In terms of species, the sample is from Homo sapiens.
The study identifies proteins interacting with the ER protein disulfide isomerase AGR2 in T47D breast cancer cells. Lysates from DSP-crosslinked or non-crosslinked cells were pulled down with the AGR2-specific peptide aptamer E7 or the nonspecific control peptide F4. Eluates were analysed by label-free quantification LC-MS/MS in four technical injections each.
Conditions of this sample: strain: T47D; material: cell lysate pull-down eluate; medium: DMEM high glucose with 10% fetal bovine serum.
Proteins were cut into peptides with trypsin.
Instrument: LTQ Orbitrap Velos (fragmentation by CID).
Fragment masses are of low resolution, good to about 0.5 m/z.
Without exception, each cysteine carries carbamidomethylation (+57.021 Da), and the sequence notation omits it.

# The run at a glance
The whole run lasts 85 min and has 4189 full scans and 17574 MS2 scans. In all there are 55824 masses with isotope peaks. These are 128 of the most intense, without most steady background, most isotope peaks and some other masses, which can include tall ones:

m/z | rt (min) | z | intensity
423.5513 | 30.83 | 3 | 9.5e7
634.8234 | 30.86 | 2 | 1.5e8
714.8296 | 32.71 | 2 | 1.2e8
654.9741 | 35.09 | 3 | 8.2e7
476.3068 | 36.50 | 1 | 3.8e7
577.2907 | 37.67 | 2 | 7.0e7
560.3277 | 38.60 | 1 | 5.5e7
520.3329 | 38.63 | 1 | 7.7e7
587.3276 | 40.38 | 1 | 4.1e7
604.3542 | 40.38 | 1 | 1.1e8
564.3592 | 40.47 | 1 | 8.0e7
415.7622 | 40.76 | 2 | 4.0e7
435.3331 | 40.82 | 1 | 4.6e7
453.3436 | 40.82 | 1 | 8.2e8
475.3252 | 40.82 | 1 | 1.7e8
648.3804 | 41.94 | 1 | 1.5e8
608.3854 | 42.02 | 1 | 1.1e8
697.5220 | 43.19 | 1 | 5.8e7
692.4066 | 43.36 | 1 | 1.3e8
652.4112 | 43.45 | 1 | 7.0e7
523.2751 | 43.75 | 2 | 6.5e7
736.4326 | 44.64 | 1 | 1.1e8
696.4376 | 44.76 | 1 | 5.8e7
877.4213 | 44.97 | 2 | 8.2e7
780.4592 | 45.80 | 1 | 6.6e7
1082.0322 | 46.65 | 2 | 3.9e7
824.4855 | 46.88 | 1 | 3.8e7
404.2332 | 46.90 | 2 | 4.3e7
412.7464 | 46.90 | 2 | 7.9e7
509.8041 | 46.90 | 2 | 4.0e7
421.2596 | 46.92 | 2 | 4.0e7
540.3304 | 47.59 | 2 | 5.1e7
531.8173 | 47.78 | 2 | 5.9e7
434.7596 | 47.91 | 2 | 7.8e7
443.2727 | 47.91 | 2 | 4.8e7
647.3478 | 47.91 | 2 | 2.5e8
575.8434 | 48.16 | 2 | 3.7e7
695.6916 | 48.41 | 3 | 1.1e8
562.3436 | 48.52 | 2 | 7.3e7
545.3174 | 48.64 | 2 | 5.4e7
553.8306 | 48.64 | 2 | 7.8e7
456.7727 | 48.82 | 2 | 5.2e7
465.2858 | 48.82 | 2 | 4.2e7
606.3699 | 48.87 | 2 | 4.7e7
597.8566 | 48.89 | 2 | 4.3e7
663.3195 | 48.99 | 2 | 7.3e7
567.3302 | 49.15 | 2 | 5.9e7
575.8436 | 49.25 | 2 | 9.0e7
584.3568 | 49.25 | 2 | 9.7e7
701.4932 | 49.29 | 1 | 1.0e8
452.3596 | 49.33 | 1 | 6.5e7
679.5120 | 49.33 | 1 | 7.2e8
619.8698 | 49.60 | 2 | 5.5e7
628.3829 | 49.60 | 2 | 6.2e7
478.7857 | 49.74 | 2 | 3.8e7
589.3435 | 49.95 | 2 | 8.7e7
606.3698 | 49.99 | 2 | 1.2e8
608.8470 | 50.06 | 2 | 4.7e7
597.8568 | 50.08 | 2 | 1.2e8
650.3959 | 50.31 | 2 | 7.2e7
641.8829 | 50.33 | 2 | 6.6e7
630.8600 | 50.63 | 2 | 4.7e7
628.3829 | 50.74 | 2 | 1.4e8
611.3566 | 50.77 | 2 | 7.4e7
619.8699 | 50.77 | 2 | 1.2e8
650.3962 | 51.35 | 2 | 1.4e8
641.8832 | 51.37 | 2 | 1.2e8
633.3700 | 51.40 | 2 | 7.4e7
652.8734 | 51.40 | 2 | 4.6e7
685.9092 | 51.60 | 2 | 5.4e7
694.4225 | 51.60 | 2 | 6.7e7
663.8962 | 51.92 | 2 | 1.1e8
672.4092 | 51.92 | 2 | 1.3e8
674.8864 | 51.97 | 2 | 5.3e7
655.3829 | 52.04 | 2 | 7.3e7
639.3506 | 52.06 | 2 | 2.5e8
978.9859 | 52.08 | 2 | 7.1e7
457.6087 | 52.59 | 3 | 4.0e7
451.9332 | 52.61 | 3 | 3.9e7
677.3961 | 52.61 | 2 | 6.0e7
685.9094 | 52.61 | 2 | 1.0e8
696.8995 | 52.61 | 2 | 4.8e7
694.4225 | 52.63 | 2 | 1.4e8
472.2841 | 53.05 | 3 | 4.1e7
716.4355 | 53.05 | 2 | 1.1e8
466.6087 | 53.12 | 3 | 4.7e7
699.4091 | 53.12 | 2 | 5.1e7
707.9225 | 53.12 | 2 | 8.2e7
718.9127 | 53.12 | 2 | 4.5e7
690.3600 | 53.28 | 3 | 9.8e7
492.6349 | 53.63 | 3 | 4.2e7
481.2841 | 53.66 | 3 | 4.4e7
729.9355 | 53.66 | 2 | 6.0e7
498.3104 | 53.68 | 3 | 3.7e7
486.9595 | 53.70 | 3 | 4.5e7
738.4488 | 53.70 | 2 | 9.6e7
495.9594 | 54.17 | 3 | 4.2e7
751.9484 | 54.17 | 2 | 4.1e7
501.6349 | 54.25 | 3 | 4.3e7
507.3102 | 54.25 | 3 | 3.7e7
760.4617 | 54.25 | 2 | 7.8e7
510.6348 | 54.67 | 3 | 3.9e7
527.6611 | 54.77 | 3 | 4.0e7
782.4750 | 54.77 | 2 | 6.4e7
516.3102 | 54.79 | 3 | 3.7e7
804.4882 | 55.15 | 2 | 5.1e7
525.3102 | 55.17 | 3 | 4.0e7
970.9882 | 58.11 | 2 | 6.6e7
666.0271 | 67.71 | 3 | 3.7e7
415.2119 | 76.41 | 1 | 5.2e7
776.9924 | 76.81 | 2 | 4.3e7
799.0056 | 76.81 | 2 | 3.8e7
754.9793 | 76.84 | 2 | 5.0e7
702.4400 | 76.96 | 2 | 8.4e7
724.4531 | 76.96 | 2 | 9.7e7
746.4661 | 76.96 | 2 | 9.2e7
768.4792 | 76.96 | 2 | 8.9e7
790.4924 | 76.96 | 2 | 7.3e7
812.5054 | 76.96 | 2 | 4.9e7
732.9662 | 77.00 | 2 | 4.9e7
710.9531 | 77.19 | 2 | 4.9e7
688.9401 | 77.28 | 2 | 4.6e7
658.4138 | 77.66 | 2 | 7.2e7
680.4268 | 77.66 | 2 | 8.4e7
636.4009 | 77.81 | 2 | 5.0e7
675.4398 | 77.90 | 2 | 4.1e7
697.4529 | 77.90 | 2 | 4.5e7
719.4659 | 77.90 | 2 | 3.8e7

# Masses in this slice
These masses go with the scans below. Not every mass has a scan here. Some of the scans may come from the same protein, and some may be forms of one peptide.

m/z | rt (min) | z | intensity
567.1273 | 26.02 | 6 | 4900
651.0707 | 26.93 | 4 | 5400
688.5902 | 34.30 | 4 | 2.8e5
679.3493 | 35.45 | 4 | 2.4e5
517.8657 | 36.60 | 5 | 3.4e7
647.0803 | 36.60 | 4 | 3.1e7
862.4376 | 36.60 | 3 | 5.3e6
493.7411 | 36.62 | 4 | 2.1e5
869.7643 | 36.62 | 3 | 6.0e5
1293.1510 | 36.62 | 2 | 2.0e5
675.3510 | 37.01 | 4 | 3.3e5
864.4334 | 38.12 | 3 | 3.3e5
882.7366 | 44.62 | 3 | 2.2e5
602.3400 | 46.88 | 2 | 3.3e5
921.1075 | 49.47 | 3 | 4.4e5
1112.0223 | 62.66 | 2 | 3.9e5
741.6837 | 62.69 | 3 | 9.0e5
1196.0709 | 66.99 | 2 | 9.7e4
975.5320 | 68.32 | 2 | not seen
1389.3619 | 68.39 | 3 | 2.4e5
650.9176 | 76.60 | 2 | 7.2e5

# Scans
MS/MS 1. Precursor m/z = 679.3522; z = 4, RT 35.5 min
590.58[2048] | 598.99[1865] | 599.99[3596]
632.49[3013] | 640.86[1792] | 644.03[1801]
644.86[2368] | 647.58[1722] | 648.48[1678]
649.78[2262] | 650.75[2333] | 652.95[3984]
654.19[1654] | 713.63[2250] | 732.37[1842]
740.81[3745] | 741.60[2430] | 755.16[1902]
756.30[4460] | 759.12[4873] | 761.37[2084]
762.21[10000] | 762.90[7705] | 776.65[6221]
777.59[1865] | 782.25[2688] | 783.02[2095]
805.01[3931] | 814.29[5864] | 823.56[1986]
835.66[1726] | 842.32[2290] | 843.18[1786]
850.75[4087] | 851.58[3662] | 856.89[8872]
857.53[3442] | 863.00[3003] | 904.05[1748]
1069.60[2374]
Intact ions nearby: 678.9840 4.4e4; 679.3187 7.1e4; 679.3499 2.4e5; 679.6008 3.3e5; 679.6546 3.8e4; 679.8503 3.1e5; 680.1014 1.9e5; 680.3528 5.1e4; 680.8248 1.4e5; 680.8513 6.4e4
Best hit: TSNKPLM(+15.99)IIHHLDECPHSQALKK with an M+1 precursor [45%]; else TSNKPLM(+15.99)IIHHLDECPHSQ(+0.98)ALKK [35%]; else something unlisted [20%]
The 1 Da shift has two readings: isotope or deamidation.
Identified fragments (best match): 759.12 b13++; 850.75 y14++; 782.25 y13++; 644.86 b11++; 713.63 y12++; 823.56 b14++

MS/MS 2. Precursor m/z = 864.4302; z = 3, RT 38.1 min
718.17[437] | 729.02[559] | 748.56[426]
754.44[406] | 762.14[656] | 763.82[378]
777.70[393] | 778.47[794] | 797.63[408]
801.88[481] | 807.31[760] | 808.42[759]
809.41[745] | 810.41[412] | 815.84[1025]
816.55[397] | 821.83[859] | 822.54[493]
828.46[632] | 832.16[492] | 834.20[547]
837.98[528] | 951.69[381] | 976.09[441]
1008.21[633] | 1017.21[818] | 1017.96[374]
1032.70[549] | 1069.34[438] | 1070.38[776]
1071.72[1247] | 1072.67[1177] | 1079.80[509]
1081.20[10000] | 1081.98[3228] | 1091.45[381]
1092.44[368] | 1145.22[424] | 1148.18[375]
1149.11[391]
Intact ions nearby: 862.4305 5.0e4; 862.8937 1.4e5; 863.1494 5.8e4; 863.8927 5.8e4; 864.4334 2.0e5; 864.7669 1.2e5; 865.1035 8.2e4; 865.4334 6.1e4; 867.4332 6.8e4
Best hit: TSNKPLMIIHHLDECPHSQALK plus a sodium ion in place of a proton (+21.982 Da), site not determined [40%]; else something unlisted [60%]
Identified fragments: 1081.20 y18++; 815.84 b21+++; 1091.45 y9+

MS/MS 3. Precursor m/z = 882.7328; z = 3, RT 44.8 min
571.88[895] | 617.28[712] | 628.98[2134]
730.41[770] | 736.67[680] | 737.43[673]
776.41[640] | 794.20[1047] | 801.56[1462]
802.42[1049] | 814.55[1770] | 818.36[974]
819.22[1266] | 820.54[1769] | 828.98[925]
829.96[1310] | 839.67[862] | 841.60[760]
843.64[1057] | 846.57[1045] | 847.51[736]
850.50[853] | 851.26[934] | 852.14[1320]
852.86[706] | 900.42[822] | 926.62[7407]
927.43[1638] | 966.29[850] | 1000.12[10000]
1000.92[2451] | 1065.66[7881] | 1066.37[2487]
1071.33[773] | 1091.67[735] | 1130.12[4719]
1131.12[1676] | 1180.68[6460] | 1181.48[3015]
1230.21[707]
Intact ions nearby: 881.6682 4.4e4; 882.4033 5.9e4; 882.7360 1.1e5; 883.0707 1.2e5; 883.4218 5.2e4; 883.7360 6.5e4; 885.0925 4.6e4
Best hit: GEVTEMFSYEESNPKDPAAVTESK with an M+1 precursor [85%]; else something unlisted [15%]
Identified fragments: 1000.12 y18++; 1065.66 y19++; 926.62 y17++; 1180.68 y21++; 1130.12 y20++; 628.98 y12++; 820.54 y22+++; 801.56 y15++; 794.20 b7+; 571.88 y11++; 900.42 y9-NH3+; 1091.67 b20++; 617.28 y6-NH3+; 1230.21 y22++; 736.67 y14++; 776.41 b7-H2O+

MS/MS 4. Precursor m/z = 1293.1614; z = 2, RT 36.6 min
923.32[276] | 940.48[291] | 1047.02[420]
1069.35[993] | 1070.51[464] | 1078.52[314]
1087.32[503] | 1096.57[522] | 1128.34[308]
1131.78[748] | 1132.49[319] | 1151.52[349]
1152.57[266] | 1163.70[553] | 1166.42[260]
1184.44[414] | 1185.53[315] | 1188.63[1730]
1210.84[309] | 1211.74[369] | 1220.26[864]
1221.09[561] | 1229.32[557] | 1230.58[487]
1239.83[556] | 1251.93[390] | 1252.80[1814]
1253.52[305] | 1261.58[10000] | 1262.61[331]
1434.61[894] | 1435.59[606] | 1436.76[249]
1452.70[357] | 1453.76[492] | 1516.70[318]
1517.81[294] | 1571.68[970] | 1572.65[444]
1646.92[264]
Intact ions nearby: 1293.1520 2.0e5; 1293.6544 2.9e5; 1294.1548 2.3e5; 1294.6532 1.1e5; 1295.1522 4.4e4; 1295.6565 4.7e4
Best hit: TSNKPLM(+15.99)IIHHLDECPHSQALK [90%]
Identified fragments: 1069.35 y9+; 1571.68 y13+; 1434.61 y12+; 1220.26 b21++; 1435.59 y12+ iso1; 1070.51 y9+ iso1; 1572.65 y13+ iso1; 1184.44 y10+; 1151.52 b10+; 1516.70 b13+; 1185.53 y10+ iso1; 1517.81 b13+ iso1; 940.48 y8+; 923.32 y8-NH3+; 1152.57 b10+ iso1; 1166.42 y10-H2O+

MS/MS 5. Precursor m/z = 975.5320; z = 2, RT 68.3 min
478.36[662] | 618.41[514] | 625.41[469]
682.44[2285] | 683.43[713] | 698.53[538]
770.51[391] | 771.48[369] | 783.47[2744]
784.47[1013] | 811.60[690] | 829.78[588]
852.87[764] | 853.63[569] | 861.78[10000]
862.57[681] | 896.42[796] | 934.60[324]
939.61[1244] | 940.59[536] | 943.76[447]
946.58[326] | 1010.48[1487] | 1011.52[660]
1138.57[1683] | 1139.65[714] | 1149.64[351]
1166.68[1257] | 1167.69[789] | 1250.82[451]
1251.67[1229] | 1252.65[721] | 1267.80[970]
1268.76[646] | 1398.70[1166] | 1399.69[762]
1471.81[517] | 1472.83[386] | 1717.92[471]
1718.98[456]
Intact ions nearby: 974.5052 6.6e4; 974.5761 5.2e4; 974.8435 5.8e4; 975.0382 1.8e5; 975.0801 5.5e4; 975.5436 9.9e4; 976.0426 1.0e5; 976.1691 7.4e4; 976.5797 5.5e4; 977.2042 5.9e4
Best hit: NIPLLFLQ(+0.98)NITGFM(+15.99)VGR [50%]; else NIPLLFLQN(+0.98)ITGFM(+15.99)VGR [20%]; else NIPLLFLQNITGFM(+15.99)VGR with an M+1 precursor [20%]; else N(+0.98)IPLLFLQNITGFM(+15.99)VGR [5%]
Identified fragments (best match): 861.78 y15++; 783.47 y7+; 682.44 y6+; 1010.48 y9+; 1251.67 b11-NH3+; 784.47 y7+ iso1; 896.42 y8+; 683.43 y6+ iso1; 811.60 b7+; 478.36 y4+; 1011.52 y9+ iso1; 698.53 b6+; 625.41 y5+; 1250.82 b11-H2O+; 1149.64 b10-H2O+

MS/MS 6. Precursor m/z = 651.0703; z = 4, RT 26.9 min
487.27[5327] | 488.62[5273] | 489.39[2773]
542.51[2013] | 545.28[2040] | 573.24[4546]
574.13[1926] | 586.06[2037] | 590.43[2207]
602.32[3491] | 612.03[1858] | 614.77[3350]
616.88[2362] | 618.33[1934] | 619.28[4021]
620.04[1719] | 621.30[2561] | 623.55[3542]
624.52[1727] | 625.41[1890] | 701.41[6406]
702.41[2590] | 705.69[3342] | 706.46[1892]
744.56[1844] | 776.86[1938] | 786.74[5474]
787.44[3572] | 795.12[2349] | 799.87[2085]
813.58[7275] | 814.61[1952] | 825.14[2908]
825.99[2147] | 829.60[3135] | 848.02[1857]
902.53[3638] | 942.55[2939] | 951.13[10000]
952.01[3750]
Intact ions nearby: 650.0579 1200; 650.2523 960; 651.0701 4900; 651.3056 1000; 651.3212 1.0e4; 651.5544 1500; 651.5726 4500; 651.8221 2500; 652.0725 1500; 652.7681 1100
Best hit: FREMIPFAVVGSDHEYQVNGKR with a sodium ion in place of a proton (+21.982 Da) (unlocalised) [35%]; else something unlisted [65%]
Identified fragments: 951.13 b16++; 701.41 y6+; 573.24 y5+; 623.55 y10++; 702.41 y6+ iso1; 586.06 b4+; 574.13 y5+ iso1

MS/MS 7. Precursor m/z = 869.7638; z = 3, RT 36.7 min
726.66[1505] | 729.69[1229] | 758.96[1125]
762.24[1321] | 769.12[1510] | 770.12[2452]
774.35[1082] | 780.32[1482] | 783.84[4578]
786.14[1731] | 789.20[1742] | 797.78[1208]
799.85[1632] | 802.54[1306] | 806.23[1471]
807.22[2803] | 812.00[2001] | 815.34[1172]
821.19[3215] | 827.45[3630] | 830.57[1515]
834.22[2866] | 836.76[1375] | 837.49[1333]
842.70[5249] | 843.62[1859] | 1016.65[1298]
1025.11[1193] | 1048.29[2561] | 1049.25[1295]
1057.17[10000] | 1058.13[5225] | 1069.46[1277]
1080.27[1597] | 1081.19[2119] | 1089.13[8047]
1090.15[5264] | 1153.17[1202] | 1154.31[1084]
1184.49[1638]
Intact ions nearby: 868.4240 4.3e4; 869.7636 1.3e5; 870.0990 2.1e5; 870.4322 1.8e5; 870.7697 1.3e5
Best hit: no confident match

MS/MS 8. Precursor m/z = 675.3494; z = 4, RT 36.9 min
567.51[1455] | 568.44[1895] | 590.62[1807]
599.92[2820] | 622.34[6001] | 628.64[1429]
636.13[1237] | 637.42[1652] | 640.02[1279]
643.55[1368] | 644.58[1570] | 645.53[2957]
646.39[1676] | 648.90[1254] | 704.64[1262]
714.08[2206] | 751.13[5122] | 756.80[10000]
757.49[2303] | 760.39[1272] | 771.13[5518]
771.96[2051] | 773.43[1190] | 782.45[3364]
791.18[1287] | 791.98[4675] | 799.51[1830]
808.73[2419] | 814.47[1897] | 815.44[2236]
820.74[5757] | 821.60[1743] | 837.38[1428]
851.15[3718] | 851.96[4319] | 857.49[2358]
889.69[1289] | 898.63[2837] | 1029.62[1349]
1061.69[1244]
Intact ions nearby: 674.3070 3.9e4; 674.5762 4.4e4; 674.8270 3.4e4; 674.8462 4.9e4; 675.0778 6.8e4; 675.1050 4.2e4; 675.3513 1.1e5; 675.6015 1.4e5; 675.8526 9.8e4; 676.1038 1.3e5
Best hit: TSNKPLMIIHHLDECPHSQ(+0.98)ALKK [75%]; else TSN(+0.98)KPLMIIHHLDECPHSQALKK [5%]; else something unlisted [20%]
These differ only in where the modification sits.
Identified fragments (best match): 756.80 y19+++; 771.13 b20+++; 751.13 b13++; 851.15 y14++; 782.45 y13++; 815.44 b14++; 714.08 y12++; 568.44 b10++; 1029.62 y17++

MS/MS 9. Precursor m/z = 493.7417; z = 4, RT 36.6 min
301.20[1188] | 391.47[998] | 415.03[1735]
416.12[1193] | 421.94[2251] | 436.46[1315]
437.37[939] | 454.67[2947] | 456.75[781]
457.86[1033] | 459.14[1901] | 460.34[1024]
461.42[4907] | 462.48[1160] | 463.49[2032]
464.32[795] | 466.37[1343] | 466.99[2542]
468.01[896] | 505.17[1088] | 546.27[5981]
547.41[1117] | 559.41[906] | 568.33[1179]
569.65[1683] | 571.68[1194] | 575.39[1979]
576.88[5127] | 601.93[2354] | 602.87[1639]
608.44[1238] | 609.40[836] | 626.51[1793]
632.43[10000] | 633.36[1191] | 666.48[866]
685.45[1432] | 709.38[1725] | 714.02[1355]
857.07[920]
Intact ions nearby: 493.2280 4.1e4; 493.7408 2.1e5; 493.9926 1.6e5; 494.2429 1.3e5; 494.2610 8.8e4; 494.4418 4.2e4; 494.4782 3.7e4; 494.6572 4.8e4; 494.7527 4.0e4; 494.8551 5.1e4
Best hit: EYMEEEIPKNYSIAQK [55%]; else VSQTETGSWSAETAPGVHK [10%]; else something unlisted [35%]
Another sequence also explains some of the peaks.
Identified fragments (best match): 632.43 b10++; 546.27 y5+; 575.39 b9++; 459.14 y4+; 709.38 y6+; 714.02 b11++; 547.41 y5+ iso1

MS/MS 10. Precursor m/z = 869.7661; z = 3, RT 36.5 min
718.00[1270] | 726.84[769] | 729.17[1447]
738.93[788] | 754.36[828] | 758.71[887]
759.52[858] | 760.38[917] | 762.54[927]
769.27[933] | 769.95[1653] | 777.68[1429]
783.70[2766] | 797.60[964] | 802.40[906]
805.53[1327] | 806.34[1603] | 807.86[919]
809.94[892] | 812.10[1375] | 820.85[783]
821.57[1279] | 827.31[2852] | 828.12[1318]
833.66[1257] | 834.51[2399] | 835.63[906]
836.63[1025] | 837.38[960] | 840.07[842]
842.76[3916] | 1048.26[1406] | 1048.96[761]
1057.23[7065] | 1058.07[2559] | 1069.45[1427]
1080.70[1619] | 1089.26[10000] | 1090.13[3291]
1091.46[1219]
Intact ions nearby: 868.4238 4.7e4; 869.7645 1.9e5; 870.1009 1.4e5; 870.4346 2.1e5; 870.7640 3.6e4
Best hit: TSNKPLM(+15.99)IIHHLDECPHSQALK and a sodium ion in place of a proton (+21.982 Da), position not fixed by the fragments [40%]; else something unlisted [60%]
Identified fragments: 1089.26 y18++; 834.51 b14++; 729.17 y12++; 1091.46 y9+; 797.60 y13++

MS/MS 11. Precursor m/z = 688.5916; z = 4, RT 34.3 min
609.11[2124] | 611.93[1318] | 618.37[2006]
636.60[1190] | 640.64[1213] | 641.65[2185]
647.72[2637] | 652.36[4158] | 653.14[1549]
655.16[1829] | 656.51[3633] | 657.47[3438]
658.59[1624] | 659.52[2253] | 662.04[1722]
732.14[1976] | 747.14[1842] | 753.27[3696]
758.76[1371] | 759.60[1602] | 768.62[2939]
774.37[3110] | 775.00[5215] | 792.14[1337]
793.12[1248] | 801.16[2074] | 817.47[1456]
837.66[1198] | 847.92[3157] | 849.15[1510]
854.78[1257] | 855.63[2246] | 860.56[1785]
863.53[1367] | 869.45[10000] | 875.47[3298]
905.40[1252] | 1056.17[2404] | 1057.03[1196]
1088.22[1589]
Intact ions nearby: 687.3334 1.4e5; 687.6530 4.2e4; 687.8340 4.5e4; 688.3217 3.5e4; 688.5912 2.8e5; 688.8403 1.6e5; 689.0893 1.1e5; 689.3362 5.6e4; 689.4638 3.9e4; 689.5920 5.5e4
Best hit: TSNKPLM(+15.99)IIHHLDECPHSQALKK + a calcium ion in place of two protons (+37.947 Da) (site open) [40%]; else something unlisted [60%]
Identified fragments: 869.45 y14++; 774.37 y19+++; 1056.17 y17++; 801.16 y13++

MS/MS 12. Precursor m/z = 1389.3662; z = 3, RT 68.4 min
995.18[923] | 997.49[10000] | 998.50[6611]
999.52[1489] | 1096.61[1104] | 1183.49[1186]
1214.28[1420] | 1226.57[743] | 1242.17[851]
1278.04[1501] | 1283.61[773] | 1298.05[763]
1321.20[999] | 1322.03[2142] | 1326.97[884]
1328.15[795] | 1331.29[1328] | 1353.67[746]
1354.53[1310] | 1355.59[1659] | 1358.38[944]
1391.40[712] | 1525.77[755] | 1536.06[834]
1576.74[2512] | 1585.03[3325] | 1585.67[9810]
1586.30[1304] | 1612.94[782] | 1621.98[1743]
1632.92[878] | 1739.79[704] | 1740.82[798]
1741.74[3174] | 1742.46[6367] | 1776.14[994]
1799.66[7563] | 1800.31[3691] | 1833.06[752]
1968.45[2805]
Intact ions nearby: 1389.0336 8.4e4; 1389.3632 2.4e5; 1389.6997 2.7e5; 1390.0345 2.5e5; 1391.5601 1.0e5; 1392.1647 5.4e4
Best hit: IDNLIDPGSPFLELSQFAGYQ(+0.98)LYDNEEVPGGGIITGIGR [20%]; else IDNLIDPGSPFLELSQFAGYQLYDN(+0.98)EEVPGGGIITGIGR [15%]; else IDN(+0.98)LIDPGSPFLELSQFAGYQLYDNEEVPGGGIITGIGR [5%]; else IDNLIDPGSPFLELSQ(+0.98)FAGYQLYDNEEVPGGGIITGIGR [5%]; else something unlisted [55%]
These differ only in where the modification sits.
Identified fragments (best match): 997.49 y11+; 1585.67 b28++; 1799.66 y34++; 998.50 y11+ iso1; 1741.74 y33++; 1968.45 b37++; 1322.03 y25++; 1278.04 y24++; 1214.28 y23++; 1354.53 y14+; 1096.61 y12+; 1776.14 b33++; 995.18 y19++; 1536.06 b27++; 1740.82 b16+ iso1; 1739.79 b16+

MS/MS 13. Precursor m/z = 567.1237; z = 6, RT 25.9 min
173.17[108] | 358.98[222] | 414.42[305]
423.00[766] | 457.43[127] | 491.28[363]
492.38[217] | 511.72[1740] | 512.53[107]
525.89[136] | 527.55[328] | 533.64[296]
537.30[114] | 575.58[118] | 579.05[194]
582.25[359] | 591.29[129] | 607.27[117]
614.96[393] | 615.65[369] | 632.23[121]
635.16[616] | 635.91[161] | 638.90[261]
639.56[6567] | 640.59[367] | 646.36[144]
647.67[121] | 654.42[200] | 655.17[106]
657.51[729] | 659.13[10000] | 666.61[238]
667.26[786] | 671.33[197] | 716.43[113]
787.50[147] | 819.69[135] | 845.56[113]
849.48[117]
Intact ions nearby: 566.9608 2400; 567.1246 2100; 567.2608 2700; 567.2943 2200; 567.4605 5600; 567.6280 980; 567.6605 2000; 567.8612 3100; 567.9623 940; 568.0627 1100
Best hit: unidentified

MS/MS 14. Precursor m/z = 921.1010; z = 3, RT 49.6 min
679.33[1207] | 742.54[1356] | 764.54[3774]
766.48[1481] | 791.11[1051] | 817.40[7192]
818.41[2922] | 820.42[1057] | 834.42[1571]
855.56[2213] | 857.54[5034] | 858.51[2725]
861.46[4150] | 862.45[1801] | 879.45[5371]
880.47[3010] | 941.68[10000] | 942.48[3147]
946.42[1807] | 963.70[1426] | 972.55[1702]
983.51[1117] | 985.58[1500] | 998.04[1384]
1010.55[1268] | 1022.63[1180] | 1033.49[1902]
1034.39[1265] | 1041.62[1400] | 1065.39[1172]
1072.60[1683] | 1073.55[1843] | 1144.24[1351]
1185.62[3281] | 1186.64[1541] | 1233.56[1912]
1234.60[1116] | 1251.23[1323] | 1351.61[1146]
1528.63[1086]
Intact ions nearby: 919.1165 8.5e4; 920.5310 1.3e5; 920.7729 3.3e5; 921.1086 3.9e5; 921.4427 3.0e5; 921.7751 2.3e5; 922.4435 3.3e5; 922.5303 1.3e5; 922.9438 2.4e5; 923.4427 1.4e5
Best hit: NHNSLLSLPQEPYSFSEPAQQAM(+15.99)R with an M+1 precursor [75%]; else NHNSLLSLPQ(+0.98)EPYSFSEPAQQAM(+15.99)R [10%]; else something unlisted [15%]
The 1 Da shift has two readings: isotope or deamidation.
Identified fragments (best match): 941.68 y16++; 817.40 y7+; 879.45 b8+; 861.46 b8-H2O+; 764.54 y13++; 880.47 b8+ iso1; 818.41 y7+ iso1; 855.56 b15-H2O++; 1233.56 b11+; 1033.49 y9+; 946.42 y8+; 972.55 b17++; 766.48 b7+; 1041.62 y18++; 998.04 y17++; 1034.39 y9+ iso1; 679.33 b6+; 1234.60 b11+ iso1; 791.11 b14++

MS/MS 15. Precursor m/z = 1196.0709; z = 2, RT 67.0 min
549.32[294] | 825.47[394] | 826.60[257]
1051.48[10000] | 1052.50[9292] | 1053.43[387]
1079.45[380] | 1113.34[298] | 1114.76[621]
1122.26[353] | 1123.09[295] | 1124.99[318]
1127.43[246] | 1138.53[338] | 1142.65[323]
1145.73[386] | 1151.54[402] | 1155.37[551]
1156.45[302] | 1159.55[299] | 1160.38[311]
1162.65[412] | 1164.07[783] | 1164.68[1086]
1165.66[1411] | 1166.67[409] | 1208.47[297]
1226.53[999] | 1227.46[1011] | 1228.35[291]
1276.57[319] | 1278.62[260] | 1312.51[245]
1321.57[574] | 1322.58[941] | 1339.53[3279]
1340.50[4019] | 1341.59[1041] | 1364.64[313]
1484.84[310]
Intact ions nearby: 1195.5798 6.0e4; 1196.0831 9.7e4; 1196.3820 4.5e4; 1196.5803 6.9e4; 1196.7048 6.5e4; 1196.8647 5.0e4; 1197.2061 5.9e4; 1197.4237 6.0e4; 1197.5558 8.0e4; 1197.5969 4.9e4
Best hit: VFIM(+15.99)DSCDELIPEYLN(+0.98)FIR [35%]; else something unlisted [65%]
Identified fragments: 1339.53 b11+; 1165.66 y9+; 1226.53 b10+; 1322.58 b11-NH3+; 1321.57 b11-H2O+; 1166.67 y9+ iso1; 1113.34 b9+; 1208.47 b10-H2O+; 1278.62 y10+

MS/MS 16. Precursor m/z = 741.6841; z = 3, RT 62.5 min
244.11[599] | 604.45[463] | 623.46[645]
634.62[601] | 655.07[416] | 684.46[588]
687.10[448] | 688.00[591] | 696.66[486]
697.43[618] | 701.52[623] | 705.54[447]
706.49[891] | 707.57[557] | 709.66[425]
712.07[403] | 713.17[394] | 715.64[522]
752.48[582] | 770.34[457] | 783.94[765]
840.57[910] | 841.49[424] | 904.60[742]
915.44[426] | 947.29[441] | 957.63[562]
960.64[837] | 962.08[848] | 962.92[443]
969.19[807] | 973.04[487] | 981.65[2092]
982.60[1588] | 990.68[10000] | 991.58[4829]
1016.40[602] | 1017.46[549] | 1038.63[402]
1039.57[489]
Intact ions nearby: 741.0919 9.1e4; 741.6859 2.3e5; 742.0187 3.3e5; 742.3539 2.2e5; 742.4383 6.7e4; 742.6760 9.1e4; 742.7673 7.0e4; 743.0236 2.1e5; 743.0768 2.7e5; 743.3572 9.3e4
Best hit: GWGDQLIWTQTYEEALYK and a sodium ion in place of a proton (+21.982 Da), position not fixed by the fragments [90%]
Identified fragments: 990.68 y16++; 981.65 y16-H2O++; 840.57 y13++; 962.08 y15++; 783.94 y12++; 904.60 y14++; 623.46 y5+; 244.11 b2+; 957.63 b16++; 770.34 b7+; 1038.63 y8+

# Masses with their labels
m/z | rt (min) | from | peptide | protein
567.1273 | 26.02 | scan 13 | unknown | -
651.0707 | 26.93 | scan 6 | FREMIPFAVVGSDHEYQVNGKR, carrying a sodium ion in place of a proton (+21.982 Da) at an undetermined site (only a guess) | SEPTIN9, if the peptide is right
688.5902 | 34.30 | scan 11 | TSNKPLM(+15.99)IIHHLDECPHSQALKK, carrying a calcium ion in place of two protons (+37.947 Da) at an undetermined site (only a guess) | AGR2, if the peptide is right
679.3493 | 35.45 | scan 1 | TSNKPLM(+15.99)IIHHLDECPHSQALKK with an M+1 precursor (only a guess) | AGR2, if the peptide is right
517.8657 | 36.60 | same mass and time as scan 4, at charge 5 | TSNKPLM(+15.99)IIHHLDECPHSQALK | AGR2
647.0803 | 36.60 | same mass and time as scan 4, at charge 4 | TSNKPLM(+15.99)IIHHLDECPHSQALK | AGR2
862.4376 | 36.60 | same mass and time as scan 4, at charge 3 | TSNKPLM(+15.99)IIHHLDECPHSQALK | AGR2
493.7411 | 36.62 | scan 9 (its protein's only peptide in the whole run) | EYMEEEIPKNYSIAQK (uncertain) | TRRAP, if the peptide is right (rests on one peptide)
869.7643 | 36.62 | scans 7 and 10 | TSNKPLM(+15.99)IIHHLDECPHSQALK with a sodium ion in place of a proton (+21.982 Da) (unlocalised) (only a guess) | AGR2, if the peptide is right
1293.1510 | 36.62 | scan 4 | TSNKPLM(+15.99)IIHHLDECPHSQALK | AGR2
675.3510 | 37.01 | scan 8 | TSNKPLMIIHHLDECPHSQ(+0.98)ALKK (uncertain) | AGR2, if the peptide is right
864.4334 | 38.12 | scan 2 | TSNKPLMIIHHLDECPHSQALK plus a sodium ion in place of a proton (+21.982 Da), site not determined (only a guess) | AGR2, if the peptide is right
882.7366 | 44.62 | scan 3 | GEVTEMFSYEESNPKDPAAVTESK with an M+1 precursor | HM13
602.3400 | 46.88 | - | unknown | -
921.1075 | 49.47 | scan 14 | NHNSLLSLPQEPYSFSEPAQQAM(+15.99)R with an M+1 precursor (uncertain) | GAA, if the peptide is right
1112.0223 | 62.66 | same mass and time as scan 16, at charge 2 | GWGDQLIWTQTYEEALYK plus a sodium ion in place of a proton (+21.982 Da), site not determined | AGR2
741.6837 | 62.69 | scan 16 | GWGDQLIWTQTYEEALYK with a sodium ion in place of a proton (+21.982 Da) (unlocalised) | AGR2
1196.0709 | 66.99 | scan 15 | VFIM(+15.99)DSCDELIPEYLN(+0.98)FIR (only a guess) | HSP90AB1, if the peptide is right
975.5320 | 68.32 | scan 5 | NIPLLFLQ(+0.98)NITGFM(+15.99)VGR (modification uncertain) | MCCC2
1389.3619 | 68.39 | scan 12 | IDNLIDPGSPFLELSQFAGYQ(+0.98)LYDNEEVPGGGIITGIGR (only a guess) | MCCC2, if the peptide is right
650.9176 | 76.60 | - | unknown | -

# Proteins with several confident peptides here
- Scans 4 and 16: 2 peptides of Anterior gradient protein 2 homolog (AGR2, O95994). These scans cover residues 47-64 and 67-88 of its 175 residues. Scans 1, 2, 8, 10 and 11 may belong here too.